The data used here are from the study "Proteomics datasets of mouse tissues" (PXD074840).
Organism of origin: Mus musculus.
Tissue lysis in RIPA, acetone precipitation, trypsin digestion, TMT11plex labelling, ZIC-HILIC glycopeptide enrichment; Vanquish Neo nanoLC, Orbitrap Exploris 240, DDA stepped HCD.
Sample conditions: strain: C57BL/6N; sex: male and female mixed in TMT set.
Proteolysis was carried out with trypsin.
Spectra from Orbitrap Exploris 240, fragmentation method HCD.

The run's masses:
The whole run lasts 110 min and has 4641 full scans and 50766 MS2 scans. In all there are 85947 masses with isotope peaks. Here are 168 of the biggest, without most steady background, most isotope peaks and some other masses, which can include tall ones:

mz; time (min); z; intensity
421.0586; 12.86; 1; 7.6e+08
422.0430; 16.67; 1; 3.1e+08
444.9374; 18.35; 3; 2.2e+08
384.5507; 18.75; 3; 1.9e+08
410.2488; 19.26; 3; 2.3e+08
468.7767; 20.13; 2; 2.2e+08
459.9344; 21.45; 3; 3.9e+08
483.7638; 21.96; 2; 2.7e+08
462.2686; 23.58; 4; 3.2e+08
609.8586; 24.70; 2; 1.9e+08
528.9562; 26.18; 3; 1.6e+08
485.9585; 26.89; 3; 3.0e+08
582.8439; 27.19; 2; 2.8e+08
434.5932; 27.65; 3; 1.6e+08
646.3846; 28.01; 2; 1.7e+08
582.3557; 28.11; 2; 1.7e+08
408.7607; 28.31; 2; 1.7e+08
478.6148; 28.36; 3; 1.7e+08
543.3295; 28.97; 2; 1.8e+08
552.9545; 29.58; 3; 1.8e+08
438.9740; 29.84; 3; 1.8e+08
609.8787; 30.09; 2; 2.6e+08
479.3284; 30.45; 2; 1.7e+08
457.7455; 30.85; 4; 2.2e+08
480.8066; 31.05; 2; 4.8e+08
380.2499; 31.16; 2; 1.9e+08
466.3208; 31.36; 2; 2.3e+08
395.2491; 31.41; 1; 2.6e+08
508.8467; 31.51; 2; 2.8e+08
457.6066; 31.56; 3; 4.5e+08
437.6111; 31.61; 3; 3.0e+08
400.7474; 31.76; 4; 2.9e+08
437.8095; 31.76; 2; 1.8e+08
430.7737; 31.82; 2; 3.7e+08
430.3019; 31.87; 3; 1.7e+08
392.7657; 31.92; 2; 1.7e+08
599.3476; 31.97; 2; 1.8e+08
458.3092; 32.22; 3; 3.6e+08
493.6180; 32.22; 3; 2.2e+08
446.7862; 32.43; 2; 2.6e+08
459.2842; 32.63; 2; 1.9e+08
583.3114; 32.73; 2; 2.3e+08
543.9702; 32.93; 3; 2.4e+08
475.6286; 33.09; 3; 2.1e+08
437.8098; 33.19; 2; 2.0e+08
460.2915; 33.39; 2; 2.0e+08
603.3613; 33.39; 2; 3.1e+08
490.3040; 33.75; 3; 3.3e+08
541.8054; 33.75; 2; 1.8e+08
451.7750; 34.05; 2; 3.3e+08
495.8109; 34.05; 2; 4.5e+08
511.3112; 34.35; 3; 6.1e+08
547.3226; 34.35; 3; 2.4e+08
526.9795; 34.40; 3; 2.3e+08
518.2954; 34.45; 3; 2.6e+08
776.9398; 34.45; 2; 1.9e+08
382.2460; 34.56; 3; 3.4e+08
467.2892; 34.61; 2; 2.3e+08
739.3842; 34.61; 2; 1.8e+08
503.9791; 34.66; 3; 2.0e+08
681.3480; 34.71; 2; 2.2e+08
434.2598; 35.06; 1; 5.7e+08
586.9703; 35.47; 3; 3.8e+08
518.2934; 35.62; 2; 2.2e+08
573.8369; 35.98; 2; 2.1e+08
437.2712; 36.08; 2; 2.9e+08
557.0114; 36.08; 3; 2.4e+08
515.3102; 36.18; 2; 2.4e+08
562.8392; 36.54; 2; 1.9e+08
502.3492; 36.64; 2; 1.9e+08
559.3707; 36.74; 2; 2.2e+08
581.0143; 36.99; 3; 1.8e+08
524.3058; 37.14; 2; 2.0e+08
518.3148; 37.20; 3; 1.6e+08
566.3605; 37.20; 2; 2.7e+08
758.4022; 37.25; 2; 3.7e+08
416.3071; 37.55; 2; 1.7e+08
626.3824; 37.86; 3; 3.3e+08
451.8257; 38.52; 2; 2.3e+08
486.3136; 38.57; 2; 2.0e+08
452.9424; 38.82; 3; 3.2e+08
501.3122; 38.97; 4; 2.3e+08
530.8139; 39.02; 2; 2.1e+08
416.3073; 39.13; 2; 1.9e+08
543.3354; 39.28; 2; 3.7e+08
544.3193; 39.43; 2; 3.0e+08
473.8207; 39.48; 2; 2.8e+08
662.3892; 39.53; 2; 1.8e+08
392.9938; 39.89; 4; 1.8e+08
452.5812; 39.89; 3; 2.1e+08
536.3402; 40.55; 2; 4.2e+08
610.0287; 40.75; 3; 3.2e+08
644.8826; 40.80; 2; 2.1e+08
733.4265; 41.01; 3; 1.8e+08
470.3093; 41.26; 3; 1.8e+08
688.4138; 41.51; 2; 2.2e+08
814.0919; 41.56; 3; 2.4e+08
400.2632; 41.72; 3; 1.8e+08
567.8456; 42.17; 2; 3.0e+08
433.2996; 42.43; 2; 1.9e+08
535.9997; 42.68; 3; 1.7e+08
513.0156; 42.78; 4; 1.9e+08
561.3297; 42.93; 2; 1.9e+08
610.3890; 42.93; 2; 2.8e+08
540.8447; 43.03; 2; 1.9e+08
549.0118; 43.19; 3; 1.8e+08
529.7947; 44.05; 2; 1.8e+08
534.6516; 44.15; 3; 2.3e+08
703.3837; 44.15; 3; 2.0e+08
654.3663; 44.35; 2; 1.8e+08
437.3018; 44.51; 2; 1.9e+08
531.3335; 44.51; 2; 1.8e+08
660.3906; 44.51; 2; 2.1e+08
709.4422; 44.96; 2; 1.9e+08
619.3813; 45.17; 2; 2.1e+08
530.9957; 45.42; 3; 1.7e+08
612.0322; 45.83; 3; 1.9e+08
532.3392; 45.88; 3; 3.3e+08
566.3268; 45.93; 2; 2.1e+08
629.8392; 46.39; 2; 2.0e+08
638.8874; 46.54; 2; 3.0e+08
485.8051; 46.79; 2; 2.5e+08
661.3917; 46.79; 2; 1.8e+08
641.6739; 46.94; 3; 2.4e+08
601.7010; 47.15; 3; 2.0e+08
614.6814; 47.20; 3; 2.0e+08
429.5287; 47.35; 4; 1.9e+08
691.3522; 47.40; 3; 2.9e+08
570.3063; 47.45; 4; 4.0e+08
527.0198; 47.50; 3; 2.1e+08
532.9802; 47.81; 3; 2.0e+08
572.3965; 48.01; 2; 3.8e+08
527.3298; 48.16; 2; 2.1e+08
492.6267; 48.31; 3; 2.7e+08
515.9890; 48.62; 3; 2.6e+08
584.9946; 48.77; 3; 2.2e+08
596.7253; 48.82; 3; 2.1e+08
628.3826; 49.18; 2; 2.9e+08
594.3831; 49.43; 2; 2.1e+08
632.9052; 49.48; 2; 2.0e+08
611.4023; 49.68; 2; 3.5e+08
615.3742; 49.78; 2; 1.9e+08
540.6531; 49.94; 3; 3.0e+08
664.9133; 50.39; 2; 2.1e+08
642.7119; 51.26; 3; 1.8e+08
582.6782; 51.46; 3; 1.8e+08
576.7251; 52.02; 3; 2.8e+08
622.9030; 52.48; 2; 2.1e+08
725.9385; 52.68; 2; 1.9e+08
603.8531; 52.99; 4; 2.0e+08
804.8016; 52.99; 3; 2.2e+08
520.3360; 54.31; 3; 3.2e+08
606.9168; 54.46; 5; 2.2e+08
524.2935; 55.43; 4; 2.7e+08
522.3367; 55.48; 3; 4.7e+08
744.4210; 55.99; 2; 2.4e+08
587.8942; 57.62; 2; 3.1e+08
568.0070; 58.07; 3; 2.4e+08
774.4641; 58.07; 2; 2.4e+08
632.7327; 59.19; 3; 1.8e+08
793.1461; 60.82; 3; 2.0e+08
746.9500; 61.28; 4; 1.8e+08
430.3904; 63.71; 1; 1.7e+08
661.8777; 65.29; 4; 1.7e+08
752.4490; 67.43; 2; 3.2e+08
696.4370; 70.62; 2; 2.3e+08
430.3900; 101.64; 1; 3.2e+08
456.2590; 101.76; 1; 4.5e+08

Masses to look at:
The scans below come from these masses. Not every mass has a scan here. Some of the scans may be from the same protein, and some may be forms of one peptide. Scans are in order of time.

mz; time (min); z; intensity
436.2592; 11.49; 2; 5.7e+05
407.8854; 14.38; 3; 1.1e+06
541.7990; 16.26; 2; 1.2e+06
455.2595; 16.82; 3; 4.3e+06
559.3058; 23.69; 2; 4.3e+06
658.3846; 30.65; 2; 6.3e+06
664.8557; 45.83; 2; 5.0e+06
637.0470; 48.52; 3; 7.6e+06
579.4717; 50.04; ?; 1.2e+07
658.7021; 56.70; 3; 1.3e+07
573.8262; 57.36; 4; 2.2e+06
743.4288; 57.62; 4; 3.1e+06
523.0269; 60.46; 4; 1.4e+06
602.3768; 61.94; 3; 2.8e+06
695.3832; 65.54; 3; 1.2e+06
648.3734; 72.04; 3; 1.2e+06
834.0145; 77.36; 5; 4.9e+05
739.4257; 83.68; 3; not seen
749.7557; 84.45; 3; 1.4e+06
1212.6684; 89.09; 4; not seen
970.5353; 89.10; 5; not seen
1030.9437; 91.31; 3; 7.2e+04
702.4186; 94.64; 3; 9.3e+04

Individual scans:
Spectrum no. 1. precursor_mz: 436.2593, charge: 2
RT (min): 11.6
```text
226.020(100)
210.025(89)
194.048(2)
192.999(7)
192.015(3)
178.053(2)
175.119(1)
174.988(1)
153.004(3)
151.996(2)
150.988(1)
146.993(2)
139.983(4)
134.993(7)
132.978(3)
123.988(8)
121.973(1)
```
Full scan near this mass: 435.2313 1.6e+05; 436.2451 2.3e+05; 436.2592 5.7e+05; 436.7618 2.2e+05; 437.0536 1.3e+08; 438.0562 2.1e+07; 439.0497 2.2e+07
Fragment ions:
175.12: y(1)
Possible identities:
#1 RGDAVVVR (0.50)

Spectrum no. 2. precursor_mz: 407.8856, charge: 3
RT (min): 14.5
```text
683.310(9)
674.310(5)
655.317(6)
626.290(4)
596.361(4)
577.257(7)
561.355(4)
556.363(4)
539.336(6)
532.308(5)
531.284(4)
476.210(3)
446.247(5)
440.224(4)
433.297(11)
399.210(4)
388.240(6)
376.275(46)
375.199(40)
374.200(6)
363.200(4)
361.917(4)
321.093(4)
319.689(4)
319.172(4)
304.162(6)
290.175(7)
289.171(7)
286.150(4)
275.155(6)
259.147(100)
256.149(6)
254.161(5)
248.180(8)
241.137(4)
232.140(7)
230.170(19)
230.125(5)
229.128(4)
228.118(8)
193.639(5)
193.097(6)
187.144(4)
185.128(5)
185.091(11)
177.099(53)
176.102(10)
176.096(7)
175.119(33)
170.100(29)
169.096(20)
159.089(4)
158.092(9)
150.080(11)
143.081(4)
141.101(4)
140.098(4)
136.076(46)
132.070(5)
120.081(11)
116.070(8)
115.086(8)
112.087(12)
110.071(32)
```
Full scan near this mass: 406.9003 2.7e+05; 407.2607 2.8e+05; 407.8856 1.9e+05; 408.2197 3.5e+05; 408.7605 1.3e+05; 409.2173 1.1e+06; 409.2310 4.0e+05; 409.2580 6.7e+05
Fragment ions:
112.09: Imm-R-NH3
136.08: Imm-Y
230.17: tag ion
254.16: b(2)
376.28: y(1)
440.22: b(4)
539.34: y(2)
596.36: y(3)
626.29: b(6)
655.32: a(7)
683.31: b(7)
Possible identities:
#1 RPEGEGGYK[TMT6plex] (0.70)

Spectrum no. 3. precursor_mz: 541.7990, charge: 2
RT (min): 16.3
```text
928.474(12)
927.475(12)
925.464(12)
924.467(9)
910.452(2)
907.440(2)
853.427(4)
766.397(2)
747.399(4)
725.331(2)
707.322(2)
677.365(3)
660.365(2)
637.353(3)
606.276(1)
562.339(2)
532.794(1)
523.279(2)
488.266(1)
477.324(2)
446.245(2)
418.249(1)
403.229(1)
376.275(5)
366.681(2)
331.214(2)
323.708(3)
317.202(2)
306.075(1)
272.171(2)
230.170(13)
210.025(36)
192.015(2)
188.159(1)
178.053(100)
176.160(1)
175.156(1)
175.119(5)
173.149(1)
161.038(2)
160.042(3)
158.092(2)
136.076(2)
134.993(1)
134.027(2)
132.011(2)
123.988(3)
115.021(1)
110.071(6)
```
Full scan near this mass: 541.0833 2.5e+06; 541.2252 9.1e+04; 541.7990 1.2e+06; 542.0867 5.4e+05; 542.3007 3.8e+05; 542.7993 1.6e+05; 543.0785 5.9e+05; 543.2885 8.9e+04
Fragment ions:
136.08: Imm-Y
158.09: y(1)-NH3
175.12: y(1)
230.17: tag ion
317.20: b(1)
331.21: y(2)
418.25: y(3)
532.79: precursor-H2O++
766.40: y(6)
Possible identities:
#1 [TMT6plex]-SYNASRR (0.35)

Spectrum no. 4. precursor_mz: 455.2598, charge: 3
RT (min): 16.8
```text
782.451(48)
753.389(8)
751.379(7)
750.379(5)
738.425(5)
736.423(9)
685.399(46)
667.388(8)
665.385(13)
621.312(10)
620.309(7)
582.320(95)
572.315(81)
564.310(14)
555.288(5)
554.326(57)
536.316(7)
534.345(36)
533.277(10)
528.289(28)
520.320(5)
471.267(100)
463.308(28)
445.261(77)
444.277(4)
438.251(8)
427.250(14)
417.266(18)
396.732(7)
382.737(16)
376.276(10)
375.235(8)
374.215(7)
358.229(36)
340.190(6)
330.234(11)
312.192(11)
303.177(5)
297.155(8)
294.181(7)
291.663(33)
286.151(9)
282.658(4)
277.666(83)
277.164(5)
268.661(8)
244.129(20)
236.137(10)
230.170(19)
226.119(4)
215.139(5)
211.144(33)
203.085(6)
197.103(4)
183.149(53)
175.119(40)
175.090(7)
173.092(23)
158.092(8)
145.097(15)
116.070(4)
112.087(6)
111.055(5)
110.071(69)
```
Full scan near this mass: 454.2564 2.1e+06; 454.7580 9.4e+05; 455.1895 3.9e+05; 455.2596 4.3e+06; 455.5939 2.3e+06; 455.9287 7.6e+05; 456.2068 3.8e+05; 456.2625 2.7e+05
Fragment ions:
110.07: Imm-H
112.09: Imm-R-NH3
158.09: y(1)-NH3
175.12: y(1)
183.15: internal PL-CO
211.14: internal PL
215.14: internal LT
230.17: tag ion
236.14: y(4)++
282.66: b(3)-H2O++
286.15: y(2)-NH3
291.66: b(3)++
294.18: internal PLT-H2O
297.16: internal PAQ
303.18: y(2)
312.19: internal PLT
330.23: a(1)
340.19: b(4)++
358.23: b(1)
374.22: y(3)
396.73: b(5)++
417.27: a(2)
427.25: b(2)-H2O
438.25: b(6)-H2O++
445.26: b(2)
471.27: y(4)
554.33: a(3)
555.29: y(5)-NH3
564.31: b(3)-H2O
572.32: y(5)
582.32: b(3)
667.39: y(6)-H2O
685.40: y(6)
782.45: y(7)
Possible identities:
#1 [TMT6plex]-QSHPLTPAQR (0.99)

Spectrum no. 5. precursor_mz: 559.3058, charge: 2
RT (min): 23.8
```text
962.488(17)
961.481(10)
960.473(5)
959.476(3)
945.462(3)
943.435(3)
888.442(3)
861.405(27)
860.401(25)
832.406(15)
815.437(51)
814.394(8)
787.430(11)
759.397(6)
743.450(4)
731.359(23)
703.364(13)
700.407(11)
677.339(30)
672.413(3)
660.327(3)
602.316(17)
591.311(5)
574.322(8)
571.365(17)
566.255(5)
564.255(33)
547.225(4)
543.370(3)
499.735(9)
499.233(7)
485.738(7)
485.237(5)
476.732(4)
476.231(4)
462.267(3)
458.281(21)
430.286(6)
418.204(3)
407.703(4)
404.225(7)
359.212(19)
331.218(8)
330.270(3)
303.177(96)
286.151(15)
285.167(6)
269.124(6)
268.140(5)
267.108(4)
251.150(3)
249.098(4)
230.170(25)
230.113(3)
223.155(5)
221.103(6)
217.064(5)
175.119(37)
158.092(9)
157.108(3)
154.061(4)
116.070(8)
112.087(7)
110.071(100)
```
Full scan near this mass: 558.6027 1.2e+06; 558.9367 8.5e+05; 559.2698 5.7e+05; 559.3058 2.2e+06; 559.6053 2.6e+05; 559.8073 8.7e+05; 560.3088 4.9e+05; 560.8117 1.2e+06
Fragment ions:
112.09: Imm-R-NH3
157.11: y(1)-H2O
158.09: y(1)-NH3
175.12: y(1)
230.17: tag ion
285.17: y(2)-H2O
286.15: y(2)-NH3
303.18: y(2)
331.22: a(1)
359.21: b(1)
418.20: y(3)
430.29: a(2)
458.28: b(2)
543.37: a(3)
571.37: b(3)
660.33: y(5)
672.41: a(4)
700.41: b(4)
759.40: y(6)
815.44: b(5)
Possible identities:
#1 [TMT6plex]-EVIEDQR (0.99)

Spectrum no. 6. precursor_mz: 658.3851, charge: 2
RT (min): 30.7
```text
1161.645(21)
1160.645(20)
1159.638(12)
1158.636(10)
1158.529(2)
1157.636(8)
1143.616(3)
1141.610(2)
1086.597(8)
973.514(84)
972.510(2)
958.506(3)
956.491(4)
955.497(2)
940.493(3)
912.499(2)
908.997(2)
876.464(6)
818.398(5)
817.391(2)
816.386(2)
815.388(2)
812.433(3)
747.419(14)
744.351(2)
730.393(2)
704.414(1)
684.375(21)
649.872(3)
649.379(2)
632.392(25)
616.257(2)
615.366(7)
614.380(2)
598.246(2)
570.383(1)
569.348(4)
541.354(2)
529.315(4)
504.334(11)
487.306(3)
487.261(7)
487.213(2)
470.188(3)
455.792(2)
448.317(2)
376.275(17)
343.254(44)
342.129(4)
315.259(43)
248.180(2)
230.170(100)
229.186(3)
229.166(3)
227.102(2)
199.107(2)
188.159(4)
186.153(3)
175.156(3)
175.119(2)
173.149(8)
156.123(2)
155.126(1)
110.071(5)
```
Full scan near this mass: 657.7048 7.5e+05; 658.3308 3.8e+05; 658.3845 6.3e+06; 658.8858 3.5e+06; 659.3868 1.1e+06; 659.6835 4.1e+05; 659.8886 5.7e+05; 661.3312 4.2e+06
Fragment ions:
199.11: internal PE-CO
227.10: internal PE
230.17: tag ion
315.26: a(1)
342.13: internal PED
343.25: b(1)
376.28: y(1)
470.19: internal PEDQ
487.26: y(6)++
487.31: y(2)-NH3
504.33: y(2)
541.35: a(3)
569.35: b(3)
598.25: internal PEDQQ
614.38: y(3)-H2O
615.37: y(3)-NH3
632.39: y(3)
649.38: precursor-H2O++
649.87: precursor-NH3++
684.38: b(4)
730.39: y(4)-NH3
747.42: y(4)
812.43: b(5)
876.46: y(5)
912.50: a(6)
940.49: b(6)
955.50: y(6)-H2O
956.49: y(6)-NH3
973.51: y(6)
Possible identities:
#1 [TMT6plex]-LPEDQQK[TMT6plex] (0.99)

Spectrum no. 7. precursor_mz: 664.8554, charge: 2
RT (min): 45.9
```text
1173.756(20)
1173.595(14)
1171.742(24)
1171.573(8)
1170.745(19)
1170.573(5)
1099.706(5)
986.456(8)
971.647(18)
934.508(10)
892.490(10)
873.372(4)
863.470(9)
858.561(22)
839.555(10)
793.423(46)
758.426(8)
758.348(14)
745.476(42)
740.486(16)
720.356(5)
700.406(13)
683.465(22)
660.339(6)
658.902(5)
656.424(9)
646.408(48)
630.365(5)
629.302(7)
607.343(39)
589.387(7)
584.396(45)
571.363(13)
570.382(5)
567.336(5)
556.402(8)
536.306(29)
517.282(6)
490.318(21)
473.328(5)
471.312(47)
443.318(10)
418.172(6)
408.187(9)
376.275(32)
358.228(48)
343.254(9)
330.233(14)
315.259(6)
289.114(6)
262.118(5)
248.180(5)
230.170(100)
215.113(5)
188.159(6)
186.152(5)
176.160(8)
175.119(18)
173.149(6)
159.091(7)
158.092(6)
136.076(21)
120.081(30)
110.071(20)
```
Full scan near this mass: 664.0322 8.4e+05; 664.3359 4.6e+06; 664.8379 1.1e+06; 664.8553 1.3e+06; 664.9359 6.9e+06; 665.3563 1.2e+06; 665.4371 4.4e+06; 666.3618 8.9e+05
Fragment ions:
136.08: Imm-Y
158.09: y(1)-NH3
175.12: y(1)
215.11: y(2)-NH3
230.17: tag ion
315.26: a(1)
343.25: b(1)
571.36: b(3)
629.30: y(5)
700.41: b(4)
758.35: y(6)
863.47: b(5)
873.37: y(7)
934.51: b(6)
986.46: y(8)
Possible identities:
#1 [TMT6plex]-LIDEYAYGR (0.90)
Apparently also in the isolation window: [TMT6plex]-QLIVGVNK[TMT6plex] [z=2] - y(1) 376.28, b(2) 471.31, y(2) 490.32, b(3) 584.40, y(3) 589.39, y(4) 646.41, b(4) 683.47, b(5) 740.49, y(5) 745.48, b(6) 839.56, y(6) 858.56, y(7) 971.65

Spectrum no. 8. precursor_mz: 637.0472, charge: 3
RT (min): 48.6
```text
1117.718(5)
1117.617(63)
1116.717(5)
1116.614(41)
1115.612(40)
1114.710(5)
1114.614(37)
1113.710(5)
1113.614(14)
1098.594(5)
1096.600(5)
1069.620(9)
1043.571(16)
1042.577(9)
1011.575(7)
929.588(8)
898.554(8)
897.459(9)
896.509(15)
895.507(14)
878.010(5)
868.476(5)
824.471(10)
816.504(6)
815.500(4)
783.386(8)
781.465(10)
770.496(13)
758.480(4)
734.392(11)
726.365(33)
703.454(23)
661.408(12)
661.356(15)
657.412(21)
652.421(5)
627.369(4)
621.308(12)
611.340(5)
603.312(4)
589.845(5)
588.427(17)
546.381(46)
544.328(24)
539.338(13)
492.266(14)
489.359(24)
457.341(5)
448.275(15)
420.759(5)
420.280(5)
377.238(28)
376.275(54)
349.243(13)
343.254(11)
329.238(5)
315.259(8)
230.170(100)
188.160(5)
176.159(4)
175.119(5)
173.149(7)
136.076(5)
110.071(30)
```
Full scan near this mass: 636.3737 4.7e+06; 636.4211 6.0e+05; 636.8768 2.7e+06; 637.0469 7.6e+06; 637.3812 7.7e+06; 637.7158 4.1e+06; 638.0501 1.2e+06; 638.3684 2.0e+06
Fragment ions:
110.07: Imm-H
230.17: tag ion
329.24: b(1)
376.28: y(1)
420.76: y(5)++
489.36: y(2)
544.33: b(3)
588.43: y(3)
657.41: b(4)
661.36: b(11)++
703.45: y(4)
770.50: b(5)
898.55: b(6)
1011.58: y(8)
1069.62: b(9)
Possible identities:
#1 [TMT6plex]-VSQILQGGGHDVIK[TMT6plex] (0.99)
Apparently also in the isolation window: [TMT6plex]-FAYDGLK[TMT6plex] [z=2] - b(2) 448.28, y(3) 546.38, b(3) 611.34, y(4) 661.41, b(4) 726.37, b(5) 783.39, y(5) 824.47, y(6) 895.51

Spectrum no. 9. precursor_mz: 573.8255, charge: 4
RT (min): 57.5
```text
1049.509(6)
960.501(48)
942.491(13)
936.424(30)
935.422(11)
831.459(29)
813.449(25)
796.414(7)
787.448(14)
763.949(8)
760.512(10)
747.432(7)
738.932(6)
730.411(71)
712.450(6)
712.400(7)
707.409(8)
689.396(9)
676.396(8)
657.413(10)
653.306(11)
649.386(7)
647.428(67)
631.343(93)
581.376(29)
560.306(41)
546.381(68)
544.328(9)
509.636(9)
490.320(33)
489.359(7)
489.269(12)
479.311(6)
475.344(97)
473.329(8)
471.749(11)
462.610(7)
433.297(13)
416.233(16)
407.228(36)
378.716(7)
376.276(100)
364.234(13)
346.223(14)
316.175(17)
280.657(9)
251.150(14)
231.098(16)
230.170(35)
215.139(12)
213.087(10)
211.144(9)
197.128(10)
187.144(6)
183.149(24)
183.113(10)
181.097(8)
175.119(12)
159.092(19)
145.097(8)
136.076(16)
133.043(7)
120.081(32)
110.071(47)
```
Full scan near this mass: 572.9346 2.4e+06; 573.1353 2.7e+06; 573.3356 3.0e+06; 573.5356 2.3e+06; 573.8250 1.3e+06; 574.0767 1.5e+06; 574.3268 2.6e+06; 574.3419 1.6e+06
Fragment ions:
120.08: Imm-F
175.12: y(1)
230.17: tag ion
251.15: b(2)++
509.64: b(9)+++
653.31: y(5)
707.41: b(8)++
763.95: b(9)++
Possible identities:
#1 [TMT6plex]-DRPK[TMT6plex]EESLLLFEAMR (0.90)

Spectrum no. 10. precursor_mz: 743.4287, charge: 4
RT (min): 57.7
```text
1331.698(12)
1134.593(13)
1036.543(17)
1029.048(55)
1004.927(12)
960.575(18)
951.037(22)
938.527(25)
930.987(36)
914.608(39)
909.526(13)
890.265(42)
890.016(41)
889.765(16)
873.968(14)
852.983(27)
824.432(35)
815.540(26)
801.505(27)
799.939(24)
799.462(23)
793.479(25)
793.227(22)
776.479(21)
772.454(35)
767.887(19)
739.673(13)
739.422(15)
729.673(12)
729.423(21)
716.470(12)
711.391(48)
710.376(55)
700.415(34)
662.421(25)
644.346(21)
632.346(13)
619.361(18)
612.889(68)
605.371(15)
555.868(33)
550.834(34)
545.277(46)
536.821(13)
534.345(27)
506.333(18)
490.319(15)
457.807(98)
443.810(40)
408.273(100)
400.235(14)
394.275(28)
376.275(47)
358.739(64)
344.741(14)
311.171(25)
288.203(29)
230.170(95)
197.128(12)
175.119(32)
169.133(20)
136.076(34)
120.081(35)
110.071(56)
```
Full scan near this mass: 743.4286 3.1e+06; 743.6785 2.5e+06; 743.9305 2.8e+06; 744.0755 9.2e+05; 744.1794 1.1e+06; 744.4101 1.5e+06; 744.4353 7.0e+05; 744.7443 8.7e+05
Fragment ions:
175.12: y(1)
230.17: tag ion
311.17: internal PVN
358.74: b(2)++
408.27: b(3)++
457.81: b(4)++
506.33: b(5)++
555.87: b(6)++
612.89: b(7)++
662.42: b(8)++
710.38: y(10)++
716.47: b(2)
767.89: y(11)++
776.48: b(10)++
815.54: b(3)
824.43: y(12)++
873.97: y(13)++
914.61: b(4)
930.99: y(14)++
1029.05: y(16)++
Possible identities:
#1 [TMT6plex]-K[TMT6plex]EVVPVNVLDAQEEMK[TMT6plex]EVAR (0.99)

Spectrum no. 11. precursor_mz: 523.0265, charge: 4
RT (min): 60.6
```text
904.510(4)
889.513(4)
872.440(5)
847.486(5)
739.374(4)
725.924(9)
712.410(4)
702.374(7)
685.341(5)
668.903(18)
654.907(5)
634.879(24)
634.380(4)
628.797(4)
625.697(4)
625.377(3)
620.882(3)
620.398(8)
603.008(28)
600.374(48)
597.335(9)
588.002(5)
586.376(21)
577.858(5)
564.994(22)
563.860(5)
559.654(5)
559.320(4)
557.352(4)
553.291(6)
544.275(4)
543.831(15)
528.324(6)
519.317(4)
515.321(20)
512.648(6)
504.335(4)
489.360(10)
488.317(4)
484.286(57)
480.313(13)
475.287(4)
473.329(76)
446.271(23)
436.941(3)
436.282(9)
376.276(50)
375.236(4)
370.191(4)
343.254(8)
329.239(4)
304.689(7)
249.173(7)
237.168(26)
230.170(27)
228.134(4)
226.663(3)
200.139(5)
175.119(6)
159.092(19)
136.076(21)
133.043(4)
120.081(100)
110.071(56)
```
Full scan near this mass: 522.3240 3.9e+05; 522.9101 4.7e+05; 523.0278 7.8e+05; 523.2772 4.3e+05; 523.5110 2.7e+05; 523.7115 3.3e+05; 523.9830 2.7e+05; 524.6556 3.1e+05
Fragment ions:
110.07: Imm-H
120.08: Imm-F
133.04: Imm-C(cam)
136.08: Imm-Y
175.12: y(1)
230.17: tag ion
304.69: b(3)++
343.25: b(1)
375.24: y(3)
480.31: b(2)
488.32: y(4)
544.28: b(7)-NH3++
625.38: y(5)
712.41: y(6)
872.44: y(7)
Possible identities:
#1 [TMT6plex]-IHQYFADLC[Carbamidomethyl]SHLLSR (0.99)

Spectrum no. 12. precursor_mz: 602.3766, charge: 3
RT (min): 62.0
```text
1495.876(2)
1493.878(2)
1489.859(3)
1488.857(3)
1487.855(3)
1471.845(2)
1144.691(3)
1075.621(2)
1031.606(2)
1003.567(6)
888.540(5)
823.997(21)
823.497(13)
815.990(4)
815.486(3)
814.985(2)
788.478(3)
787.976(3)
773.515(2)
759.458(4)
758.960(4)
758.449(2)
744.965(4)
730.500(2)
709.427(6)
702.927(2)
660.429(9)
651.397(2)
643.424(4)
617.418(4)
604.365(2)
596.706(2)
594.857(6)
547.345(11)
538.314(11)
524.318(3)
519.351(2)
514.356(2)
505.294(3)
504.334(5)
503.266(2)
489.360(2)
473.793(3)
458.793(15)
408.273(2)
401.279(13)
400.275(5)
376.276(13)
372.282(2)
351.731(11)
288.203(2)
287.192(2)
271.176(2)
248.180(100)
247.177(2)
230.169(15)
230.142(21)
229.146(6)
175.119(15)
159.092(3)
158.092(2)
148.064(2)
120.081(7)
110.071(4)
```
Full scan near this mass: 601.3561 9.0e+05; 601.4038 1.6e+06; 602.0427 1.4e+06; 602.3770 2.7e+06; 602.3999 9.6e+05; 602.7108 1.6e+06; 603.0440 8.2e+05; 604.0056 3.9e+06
Fragment ions:
230.17: tag ion
351.73: b(2)++
376.28: y(1)
408.27: b(3)++
473.79: b(4)++
504.33: y(2)
538.31: b(5)++
594.86: b(6)++
596.71: precursor-NH3+++
617.42: y(3)
651.40: b(7)++
730.50: y(4)
1075.62: b(5)
Possible identities:
#1 [TMT6plex]-K[TMT6plex]DIMELLQK[TMT6plex] (0.90)
Apparently also in the isolation window: [TMT6plex]-GLFIIDDK[TMT6plex]GVLR [z=3] - y(1) 175.12, y(2) 288.20, b(2) 400.28, b(3) 547.35, b(4) 660.43, b(5) 773.52, b(6) 888.54, b(7) 1003.57, y(7) 1031.61, y(8) 1144.69

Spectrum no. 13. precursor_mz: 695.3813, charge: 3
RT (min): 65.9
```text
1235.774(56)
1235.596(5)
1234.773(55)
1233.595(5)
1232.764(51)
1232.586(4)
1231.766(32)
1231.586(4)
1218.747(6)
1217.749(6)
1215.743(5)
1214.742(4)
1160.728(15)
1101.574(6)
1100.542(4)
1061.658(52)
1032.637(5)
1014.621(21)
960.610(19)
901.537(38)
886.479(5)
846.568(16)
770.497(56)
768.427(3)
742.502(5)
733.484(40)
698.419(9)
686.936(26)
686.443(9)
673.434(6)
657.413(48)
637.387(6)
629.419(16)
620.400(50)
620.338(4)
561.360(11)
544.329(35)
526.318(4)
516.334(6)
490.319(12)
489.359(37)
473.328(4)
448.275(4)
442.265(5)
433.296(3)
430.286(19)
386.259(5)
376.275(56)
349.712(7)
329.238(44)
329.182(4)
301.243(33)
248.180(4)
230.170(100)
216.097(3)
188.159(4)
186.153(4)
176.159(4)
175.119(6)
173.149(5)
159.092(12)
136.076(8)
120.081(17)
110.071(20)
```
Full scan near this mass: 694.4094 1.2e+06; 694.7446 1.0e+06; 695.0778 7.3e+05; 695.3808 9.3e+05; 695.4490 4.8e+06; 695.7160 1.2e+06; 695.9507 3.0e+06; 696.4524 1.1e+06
Fragment ions:
110.07: Imm-H
120.08: Imm-F
159.09: Imm-W
175.12: y(1)
230.17: tag ion
349.71: b(4)++
448.28: b(2)
561.36: b(3)
698.42: b(4)
886.48: y(7)
1101.57: y(9)
Possible identities:
#1 [TMT6plex]-AFIHWVSQPLVC[Carbamidomethyl]EIR (0.50)

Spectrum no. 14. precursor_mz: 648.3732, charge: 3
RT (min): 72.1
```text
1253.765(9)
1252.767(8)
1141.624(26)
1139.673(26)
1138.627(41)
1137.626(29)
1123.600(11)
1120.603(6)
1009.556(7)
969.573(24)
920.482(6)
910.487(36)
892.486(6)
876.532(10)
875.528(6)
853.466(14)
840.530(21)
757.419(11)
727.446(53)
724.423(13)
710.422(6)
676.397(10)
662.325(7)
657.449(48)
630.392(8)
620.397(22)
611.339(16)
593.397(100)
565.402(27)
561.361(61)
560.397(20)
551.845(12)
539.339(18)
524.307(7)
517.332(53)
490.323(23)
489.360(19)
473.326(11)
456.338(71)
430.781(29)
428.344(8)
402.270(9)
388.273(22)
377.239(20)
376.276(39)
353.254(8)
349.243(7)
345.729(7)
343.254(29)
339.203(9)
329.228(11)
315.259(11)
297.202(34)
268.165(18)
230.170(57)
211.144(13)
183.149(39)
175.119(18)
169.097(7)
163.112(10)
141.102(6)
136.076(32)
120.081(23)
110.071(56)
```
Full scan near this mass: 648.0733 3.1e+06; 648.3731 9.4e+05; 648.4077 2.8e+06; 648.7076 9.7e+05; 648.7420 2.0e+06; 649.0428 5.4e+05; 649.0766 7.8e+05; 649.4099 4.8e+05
Fragment ions:
120.08: Imm-F
136.08: Imm-Y
230.17: tag ion
329.23: y(4)++
349.24: a(1)
376.28: y(1)
377.24: b(1)
489.36: y(2)
524.31: b(2)
560.40: y(3)
611.34: b(3)
657.45: y(4)
724.42: b(4)
853.47: b(5)
910.49: b(6)
1009.56: b(7)
1123.60: b(8)
Possible identities:
#1 [TMT6plex]-FFSLEGVNYPALK[TMT6plex] (0.99)
Apparently also in the isolation window: [TMT6plex]-LLHPLGIELPLQTLR [z=3] - y(1) 175.12, b(2) 456.34, b(3) 593.40, y(5) 630.39, y(6) 727.45, y(7) 840.53, y(8) 969.57, y(10) 1139.67, y(11) 1252.77

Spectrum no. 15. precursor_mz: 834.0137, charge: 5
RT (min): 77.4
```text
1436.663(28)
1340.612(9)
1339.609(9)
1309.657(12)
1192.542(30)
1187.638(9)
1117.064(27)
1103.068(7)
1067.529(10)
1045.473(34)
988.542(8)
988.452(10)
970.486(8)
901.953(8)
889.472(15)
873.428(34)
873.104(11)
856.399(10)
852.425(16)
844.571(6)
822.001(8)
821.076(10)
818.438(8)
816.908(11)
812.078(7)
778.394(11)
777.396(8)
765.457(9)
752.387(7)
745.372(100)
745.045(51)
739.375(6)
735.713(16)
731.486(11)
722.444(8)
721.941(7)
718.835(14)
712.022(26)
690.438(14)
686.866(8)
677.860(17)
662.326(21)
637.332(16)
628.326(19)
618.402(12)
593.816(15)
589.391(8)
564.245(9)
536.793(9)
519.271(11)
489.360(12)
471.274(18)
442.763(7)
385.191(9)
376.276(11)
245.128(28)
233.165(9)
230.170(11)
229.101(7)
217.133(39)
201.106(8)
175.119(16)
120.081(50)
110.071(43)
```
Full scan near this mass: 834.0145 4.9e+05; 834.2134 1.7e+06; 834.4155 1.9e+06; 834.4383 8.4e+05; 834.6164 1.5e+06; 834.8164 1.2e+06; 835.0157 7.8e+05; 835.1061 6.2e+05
Fragment ions:
110.07: Imm-H
120.08: Imm-F
175.12: y(1)
201.11: internal PM-CO
217.13: internal PF-CO
229.10: internal PM
230.17: tag ion
245.13: internal PF
385.19: internal GVPM
442.76: b(6)++
471.27: b(7)++
519.27: y(4)
536.79: b(8)++
564.25: internal PFFGD
589.39: b(3)
593.82: b(9)++
628.33: b(10)-H2O++
637.33: b(10)++
677.86: b(11)-H2O++
686.87: b(11)++
690.44: b(4)
712.02: b(18)+++
718.84: y(12)++
745.05: b(19)+++
745.37: y(6)
752.39: b(12)++
777.40: b(20)+++
816.91: b(13)++
821.08: b(21)+++
852.43: b(14)++
856.40: y(7)-NH3
873.10: b(23)+++
873.43: y(7)
901.95: b(15)++
970.49: b(16)++
988.45: y(8)
1045.47: y(9)
1067.53: b(18)++
1117.06: b(19)++
1192.54: y(10)
1339.61: y(11)
1340.61: y(11) isotope
1436.66: y(12)
Possible identities:
#1 [TMT6plex]-LFVTHGGMNSVMEAVHHGVPMVGIPFFGDQPENMVR (0.99)

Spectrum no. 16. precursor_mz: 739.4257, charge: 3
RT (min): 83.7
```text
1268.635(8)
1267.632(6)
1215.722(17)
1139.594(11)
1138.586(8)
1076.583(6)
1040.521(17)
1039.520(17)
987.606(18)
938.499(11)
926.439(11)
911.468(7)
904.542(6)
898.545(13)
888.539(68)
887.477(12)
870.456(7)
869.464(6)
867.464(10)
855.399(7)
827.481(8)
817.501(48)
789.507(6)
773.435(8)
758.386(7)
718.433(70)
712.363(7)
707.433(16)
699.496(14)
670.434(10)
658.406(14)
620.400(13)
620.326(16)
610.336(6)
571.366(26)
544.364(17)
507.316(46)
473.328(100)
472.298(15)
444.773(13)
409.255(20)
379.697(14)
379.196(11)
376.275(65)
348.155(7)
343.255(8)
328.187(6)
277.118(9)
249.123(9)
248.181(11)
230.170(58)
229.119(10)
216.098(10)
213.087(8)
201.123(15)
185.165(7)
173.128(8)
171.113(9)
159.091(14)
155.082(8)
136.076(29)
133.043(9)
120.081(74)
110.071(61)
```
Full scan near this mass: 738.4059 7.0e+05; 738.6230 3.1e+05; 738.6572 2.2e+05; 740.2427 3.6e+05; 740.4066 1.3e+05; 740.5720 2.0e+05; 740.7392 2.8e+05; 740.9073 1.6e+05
Fragment ions:
120.08: Imm-F
171.11: internal VA
201.12: internal EV-CO
229.12: internal EV
230.17: tag ion
328.19: internal VLD
343.26: b(1)
376.28: y(1)
472.30: b(2)
473.33: y(2)
544.36: y(3)
571.37: b(3)
658.41: y(4)
718.43: b(4)
773.44: y(5)
789.51: a(5)
817.50: b(5)
869.46: y(6)-H2O
870.46: y(6)-NH3
887.48: y(6)
888.54: b(6)
987.61: b(7)
1215.72: b(9)
Possible identities:
#1 [TMT6plex]-LEVFVAVLDINDNAPK[TMT6plex] isolated at M+1 (0.85)

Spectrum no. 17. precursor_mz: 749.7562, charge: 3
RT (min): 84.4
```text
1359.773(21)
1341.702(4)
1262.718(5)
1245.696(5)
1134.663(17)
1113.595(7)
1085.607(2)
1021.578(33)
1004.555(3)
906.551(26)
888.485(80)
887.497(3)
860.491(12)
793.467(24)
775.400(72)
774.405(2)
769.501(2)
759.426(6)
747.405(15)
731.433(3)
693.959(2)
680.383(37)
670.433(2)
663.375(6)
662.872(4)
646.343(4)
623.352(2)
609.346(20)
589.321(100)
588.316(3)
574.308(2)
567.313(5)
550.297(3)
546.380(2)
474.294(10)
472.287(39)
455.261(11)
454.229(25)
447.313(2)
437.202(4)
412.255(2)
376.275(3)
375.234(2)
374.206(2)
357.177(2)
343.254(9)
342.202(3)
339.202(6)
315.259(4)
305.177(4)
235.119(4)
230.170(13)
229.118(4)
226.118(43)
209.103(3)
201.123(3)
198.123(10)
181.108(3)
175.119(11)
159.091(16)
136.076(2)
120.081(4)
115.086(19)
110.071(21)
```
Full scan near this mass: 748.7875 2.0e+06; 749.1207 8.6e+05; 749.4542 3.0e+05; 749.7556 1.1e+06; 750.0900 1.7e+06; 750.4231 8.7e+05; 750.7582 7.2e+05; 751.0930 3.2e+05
Fragment ions:
110.07: Imm-H
159.09: Imm-W
175.12: y(1)
181.11: internal AH-CO
198.12: internal PQ-CO
201.12: internal SI
209.10: internal AH
226.12: internal PQ
229.12: internal ID
230.17: tag ion
235.12: internal HP
305.18: y(5)++
315.26: a(1)
339.20: internal LPQ
342.20: internal IDL
343.25: b(1)
357.18: internal QID
375.23: y(3)
454.23: internal PQID
455.26: y(4)-NH3
472.29: y(4)
474.29: b(2)
567.31: internal PQIDL
589.32: b(3)
609.35: y(5)
623.35: y(11)-NH3++
680.38: y(6)
747.41: a(4)
775.40: b(4)
793.47: y(7)
860.49: a(5)
888.49: b(5)
906.55: y(8)
1004.56: y(9)-NH3
1021.58: y(9)
1085.61: a(7)
1113.60: b(7)
1134.66: y(10)
1245.70: y(11)-NH3
1262.72: y(11)
1341.70: b(9)
1359.77: y(12)
Possible identities:
#1 [TMT6plex]-IMDWLPQIDLLAHPSIR (0.99)

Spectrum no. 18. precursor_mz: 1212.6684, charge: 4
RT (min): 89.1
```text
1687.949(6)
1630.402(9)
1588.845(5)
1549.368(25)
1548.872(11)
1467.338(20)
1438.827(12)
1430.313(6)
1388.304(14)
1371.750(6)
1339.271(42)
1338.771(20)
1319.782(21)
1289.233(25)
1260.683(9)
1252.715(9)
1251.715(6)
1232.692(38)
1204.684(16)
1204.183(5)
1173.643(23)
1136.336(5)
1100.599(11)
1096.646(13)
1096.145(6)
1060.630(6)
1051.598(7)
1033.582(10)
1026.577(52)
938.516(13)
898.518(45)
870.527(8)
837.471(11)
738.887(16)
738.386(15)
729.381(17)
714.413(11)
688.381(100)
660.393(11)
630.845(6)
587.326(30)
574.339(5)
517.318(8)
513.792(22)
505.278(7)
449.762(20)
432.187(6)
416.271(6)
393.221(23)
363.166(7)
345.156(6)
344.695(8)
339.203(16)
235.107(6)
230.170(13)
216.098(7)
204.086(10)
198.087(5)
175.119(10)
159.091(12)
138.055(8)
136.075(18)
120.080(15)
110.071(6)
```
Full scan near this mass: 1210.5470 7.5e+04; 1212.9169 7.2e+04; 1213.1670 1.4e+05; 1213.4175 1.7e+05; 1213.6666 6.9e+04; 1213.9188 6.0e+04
Fragment ions:
120.08: Imm-F
136.08: Imm-Y
175.12: y(1)
198.09: internal SQ-H2O
216.10: internal SQ
230.17: tag ion
235.11: internal FS
339.20: internal PLQ
345.16: internal QFS-H2O
363.17: internal QFS
416.27: b(2)
517.32: b(3)
574.34: b(4)
660.39: y(9)++
688.38: b(5)
714.41: y(6)
870.53: a(7)
898.52: b(7)
1026.58: b(8)
1060.63: y(15)++
1096.15: y(16)++
1096.65: y(16)++ isotope
1173.64: b(9)
1204.18: y(18)++
1232.69: y(19)++
1260.68: b(10)
1289.23: y(20)++
1319.78: y(9)
1338.77: y(21)++
1339.27: y(21)++ isotope
1388.30: y(22)++
1430.31: y(23)-NH3++
1438.83: y(23)++
1467.34: y(24)++
1548.87: y(25)++
1549.37: y(25)++ isotope
1588.85: b(13)
1630.40: y(26)++
Possible identities:
#1 [TMT6plex]-SVTGNPLQFSQSLYYGTVVLGSEAGTAVK[TMT6plex]DK[TMT6plex]TFPSEILR (0.99)

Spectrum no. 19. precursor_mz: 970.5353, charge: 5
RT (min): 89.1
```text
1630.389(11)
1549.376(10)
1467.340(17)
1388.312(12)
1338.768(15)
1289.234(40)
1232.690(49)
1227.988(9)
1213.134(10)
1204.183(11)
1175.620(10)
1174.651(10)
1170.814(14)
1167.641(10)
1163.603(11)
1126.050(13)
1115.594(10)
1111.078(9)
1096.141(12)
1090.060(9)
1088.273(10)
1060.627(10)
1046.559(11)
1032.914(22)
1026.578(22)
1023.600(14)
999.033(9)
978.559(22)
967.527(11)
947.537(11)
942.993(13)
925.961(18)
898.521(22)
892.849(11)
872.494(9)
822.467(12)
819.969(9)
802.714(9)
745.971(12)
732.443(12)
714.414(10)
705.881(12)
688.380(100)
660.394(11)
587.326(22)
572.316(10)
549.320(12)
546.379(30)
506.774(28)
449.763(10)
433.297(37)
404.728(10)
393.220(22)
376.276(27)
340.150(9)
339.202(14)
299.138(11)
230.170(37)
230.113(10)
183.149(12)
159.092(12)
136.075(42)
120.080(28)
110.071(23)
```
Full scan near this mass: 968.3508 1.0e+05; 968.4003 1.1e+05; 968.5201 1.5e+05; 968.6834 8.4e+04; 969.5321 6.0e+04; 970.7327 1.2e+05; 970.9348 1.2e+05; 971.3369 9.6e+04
Fragment ions:
120.08: Imm-F
136.08: Imm-Y
230.11: internal AGT
230.17: tag ion
339.20: internal PLQ
660.39: y(9)++
688.38: b(5)
714.41: y(6)
892.85: y(21)+++
898.52: b(7)
978.56: y(24)+++
1023.60: y(14)-NH3++
1026.58: b(8)
1032.91: y(25)+++
1060.63: y(15)++
1096.14: y(16)++
1204.18: y(18)++
1232.69: y(19)++
1289.23: y(20)++
1338.77: y(21)++
1388.31: y(22)++
1467.34: y(24)++
1630.39: y(26)++
Possible identities:
#1 [TMT6plex]-SVTGNPLQFSQSLYYGTVVLGSEAGTAVK[TMT6plex]DK[TMT6plex]TFPSEILR isolated at M+1 (0.90)

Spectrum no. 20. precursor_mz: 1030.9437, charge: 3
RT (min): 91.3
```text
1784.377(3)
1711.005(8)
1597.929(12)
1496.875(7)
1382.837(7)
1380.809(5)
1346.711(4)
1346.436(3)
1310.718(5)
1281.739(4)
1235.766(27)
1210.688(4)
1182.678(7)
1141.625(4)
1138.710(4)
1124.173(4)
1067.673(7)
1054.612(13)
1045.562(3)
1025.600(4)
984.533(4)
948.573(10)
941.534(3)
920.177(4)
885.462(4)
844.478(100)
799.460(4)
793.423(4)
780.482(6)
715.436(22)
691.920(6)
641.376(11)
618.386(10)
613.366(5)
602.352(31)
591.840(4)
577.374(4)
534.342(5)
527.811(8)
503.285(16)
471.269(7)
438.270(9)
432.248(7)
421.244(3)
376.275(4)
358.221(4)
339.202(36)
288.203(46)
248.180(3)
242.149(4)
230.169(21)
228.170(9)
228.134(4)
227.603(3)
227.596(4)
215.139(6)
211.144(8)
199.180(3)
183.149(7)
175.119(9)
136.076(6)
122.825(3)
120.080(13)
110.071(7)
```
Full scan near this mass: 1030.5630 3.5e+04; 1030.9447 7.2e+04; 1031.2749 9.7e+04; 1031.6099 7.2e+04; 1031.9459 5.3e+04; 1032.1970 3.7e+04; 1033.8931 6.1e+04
Fragment ions:
120.08: Imm-F
175.12: y(1)
183.15: internal PL-CO
211.14: internal PL
215.14: internal IT
228.13: internal QV
230.17: tag ion
242.15: internal LQ
288.20: y(2)
339.20: internal PLQ
432.25: b(2)
438.27: internal PLQV
503.29: b(3)
534.34: y(7)++
602.35: b(4)
613.37: y(5)
618.39: y(9)++
691.92: y(10)++
715.44: b(5)
780.48: internal PK[TMT6plex]PLD
799.46: y(12)++
844.48: b(6)
941.53: b(7)
1054.61: b(8)
1067.67: y(7)
1124.17: y(18)++
1138.71: y(8)
1182.68: b(9)
1235.77: y(9)
1281.74: b(10)
1380.81: b(11)
1382.84: y(10)
1496.88: y(11)
1597.93: y(12)
1711.01: y(13)
Possible identities:
#1 [TMT6plex]-AMAVLEPLQVVITNFPAPK[TMT6plex]PLDIR (0.99)

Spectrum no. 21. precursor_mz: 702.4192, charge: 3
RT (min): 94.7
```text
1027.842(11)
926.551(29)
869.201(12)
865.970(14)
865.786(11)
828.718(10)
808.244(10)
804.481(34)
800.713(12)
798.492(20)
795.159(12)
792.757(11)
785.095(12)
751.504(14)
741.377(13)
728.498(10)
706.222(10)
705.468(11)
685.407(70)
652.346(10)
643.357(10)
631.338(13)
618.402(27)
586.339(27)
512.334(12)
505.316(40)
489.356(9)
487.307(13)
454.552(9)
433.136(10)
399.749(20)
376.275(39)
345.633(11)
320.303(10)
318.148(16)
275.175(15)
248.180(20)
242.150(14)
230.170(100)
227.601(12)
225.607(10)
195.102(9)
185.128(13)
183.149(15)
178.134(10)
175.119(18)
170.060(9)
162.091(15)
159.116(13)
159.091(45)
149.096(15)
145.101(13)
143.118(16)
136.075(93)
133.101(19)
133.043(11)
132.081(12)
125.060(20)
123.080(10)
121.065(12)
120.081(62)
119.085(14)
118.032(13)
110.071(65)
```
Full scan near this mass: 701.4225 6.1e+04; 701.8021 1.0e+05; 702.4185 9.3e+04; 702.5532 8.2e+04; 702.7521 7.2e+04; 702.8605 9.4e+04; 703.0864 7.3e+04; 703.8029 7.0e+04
Fragment ions:
136.08: Imm-Y
159.09: Imm-W
230.17: tag ion
242.15: internal AVA
376.28: y(1)
487.31: a(3)
505.32: y(2)
586.34: b(4)
618.40: y(3)
685.41: b(5)
798.49: b(6)
804.48: y(4)
926.55: b(7)
Possible identities:
#1 [TMT6plex]-DAVAVIQYLVWLEK[TMT6plex] (0.99)

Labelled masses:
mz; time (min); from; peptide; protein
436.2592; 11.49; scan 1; RGDAVVVR (only a guess); Cdhr5, if the peptide is right
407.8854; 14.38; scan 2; RPEGEGGYK[TMT6plex] (uncertain); Cdhr5, if the peptide is right
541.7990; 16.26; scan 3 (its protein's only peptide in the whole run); [TMT6plex]-SYNASRR (only a guess); Srek1, if the peptide is right (rests on one peptide)
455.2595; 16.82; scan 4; [TMT6plex]-QSHPLTPAQR; Ugt3a1
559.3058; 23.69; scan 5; [TMT6plex]-EVIEDQR; Ugt3a1
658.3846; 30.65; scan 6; [TMT6plex]-LPEDQQK[TMT6plex]; Ugt3a1
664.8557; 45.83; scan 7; [TMT6plex]-LIDEYAYGR; Ugt3a1
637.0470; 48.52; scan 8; [TMT6plex]-VSQILQGGGHDVIK[TMT6plex]; Ugt3a1
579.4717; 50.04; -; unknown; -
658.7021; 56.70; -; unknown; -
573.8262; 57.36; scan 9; [TMT6plex]-DRPK[TMT6plex]EESLLLFEAMR; Qars1
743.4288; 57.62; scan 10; [TMT6plex]-K[TMT6plex]EVVPVNVLDAQEEMK[TMT6plex]EVAR; Eprs1
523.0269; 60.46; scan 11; [TMT6plex]-IHQYFADLC[Carbamidomethyl]SHLLSR; Ugt3a1
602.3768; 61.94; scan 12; [TMT6plex]-K[TMT6plex]DIMELLQK[TMT6plex]; Ugt3a1
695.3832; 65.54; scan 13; [TMT6plex]-AFIHWVSQPLVC[Carbamidomethyl]EIR (uncertain); Qars1, if the peptide is right
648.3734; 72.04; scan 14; [TMT6plex]-FFSLEGVNYPALK[TMT6plex]; Cdhr5
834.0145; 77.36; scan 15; [TMT6plex]-LFVTHGGMNSVMEAVHHGVPMVGIPFFGDQPENMVR; Ugt3a1
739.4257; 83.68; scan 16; [TMT6plex]-LEVFVAVLDINDNAPK[TMT6plex] isolated at M+1; Cdhr5
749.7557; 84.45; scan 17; [TMT6plex]-IMDWLPQIDLLAHPSIR; Ugt3a1
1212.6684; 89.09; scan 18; [TMT6plex]-SVTGNPLQFSQSLYYGTVVLGSEAGTAVK[TMT6plex]DK[TMT6plex]TFPSEILR; Cdhr5
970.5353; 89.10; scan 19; [TMT6plex]-SVTGNPLQFSQSLYYGTVVLGSEAGTAVK[TMT6plex]DK[TMT6plex]TFPSEILR isolated at M+1; Cdhr5
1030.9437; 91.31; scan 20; [TMT6plex]-AMAVLEPLQVVITNFPAPK[TMT6plex]PLDIR; Qars1
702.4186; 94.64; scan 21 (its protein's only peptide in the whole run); [TMT6plex]-DAVAVIQYLVWLEK[TMT6plex]; Xpnpep2 (rests on one peptide)

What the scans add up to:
- Scans 4, 5, 6, 7, 8, 11, 12, 15 and 17: 9 peptides of UDP-glucuronosyltransferase 3A1 (Ugt3a1, Q3UP75). These scans cover residues 42-55, 80-86, 95-103, 112-135, 348-400, 426-432 and 445-454 of its 523 residues.
- Scans 9 and 20: 2 peptides of Glutamine--tRNA ligase (Qars1, Q8BML9). These scans cover residues 377-391 and 568-591 of its 775 residues. Scan 13 may belong here too.
- Scans 14, 16, 18 and 19: 3 peptides of Cadherin-related family member 5 (Cdhr5, Q8VHF2). These scans cover residues 111-126, 177-189 and 349-387 of its 831 residues. Scans 1 and 2 may belong here too.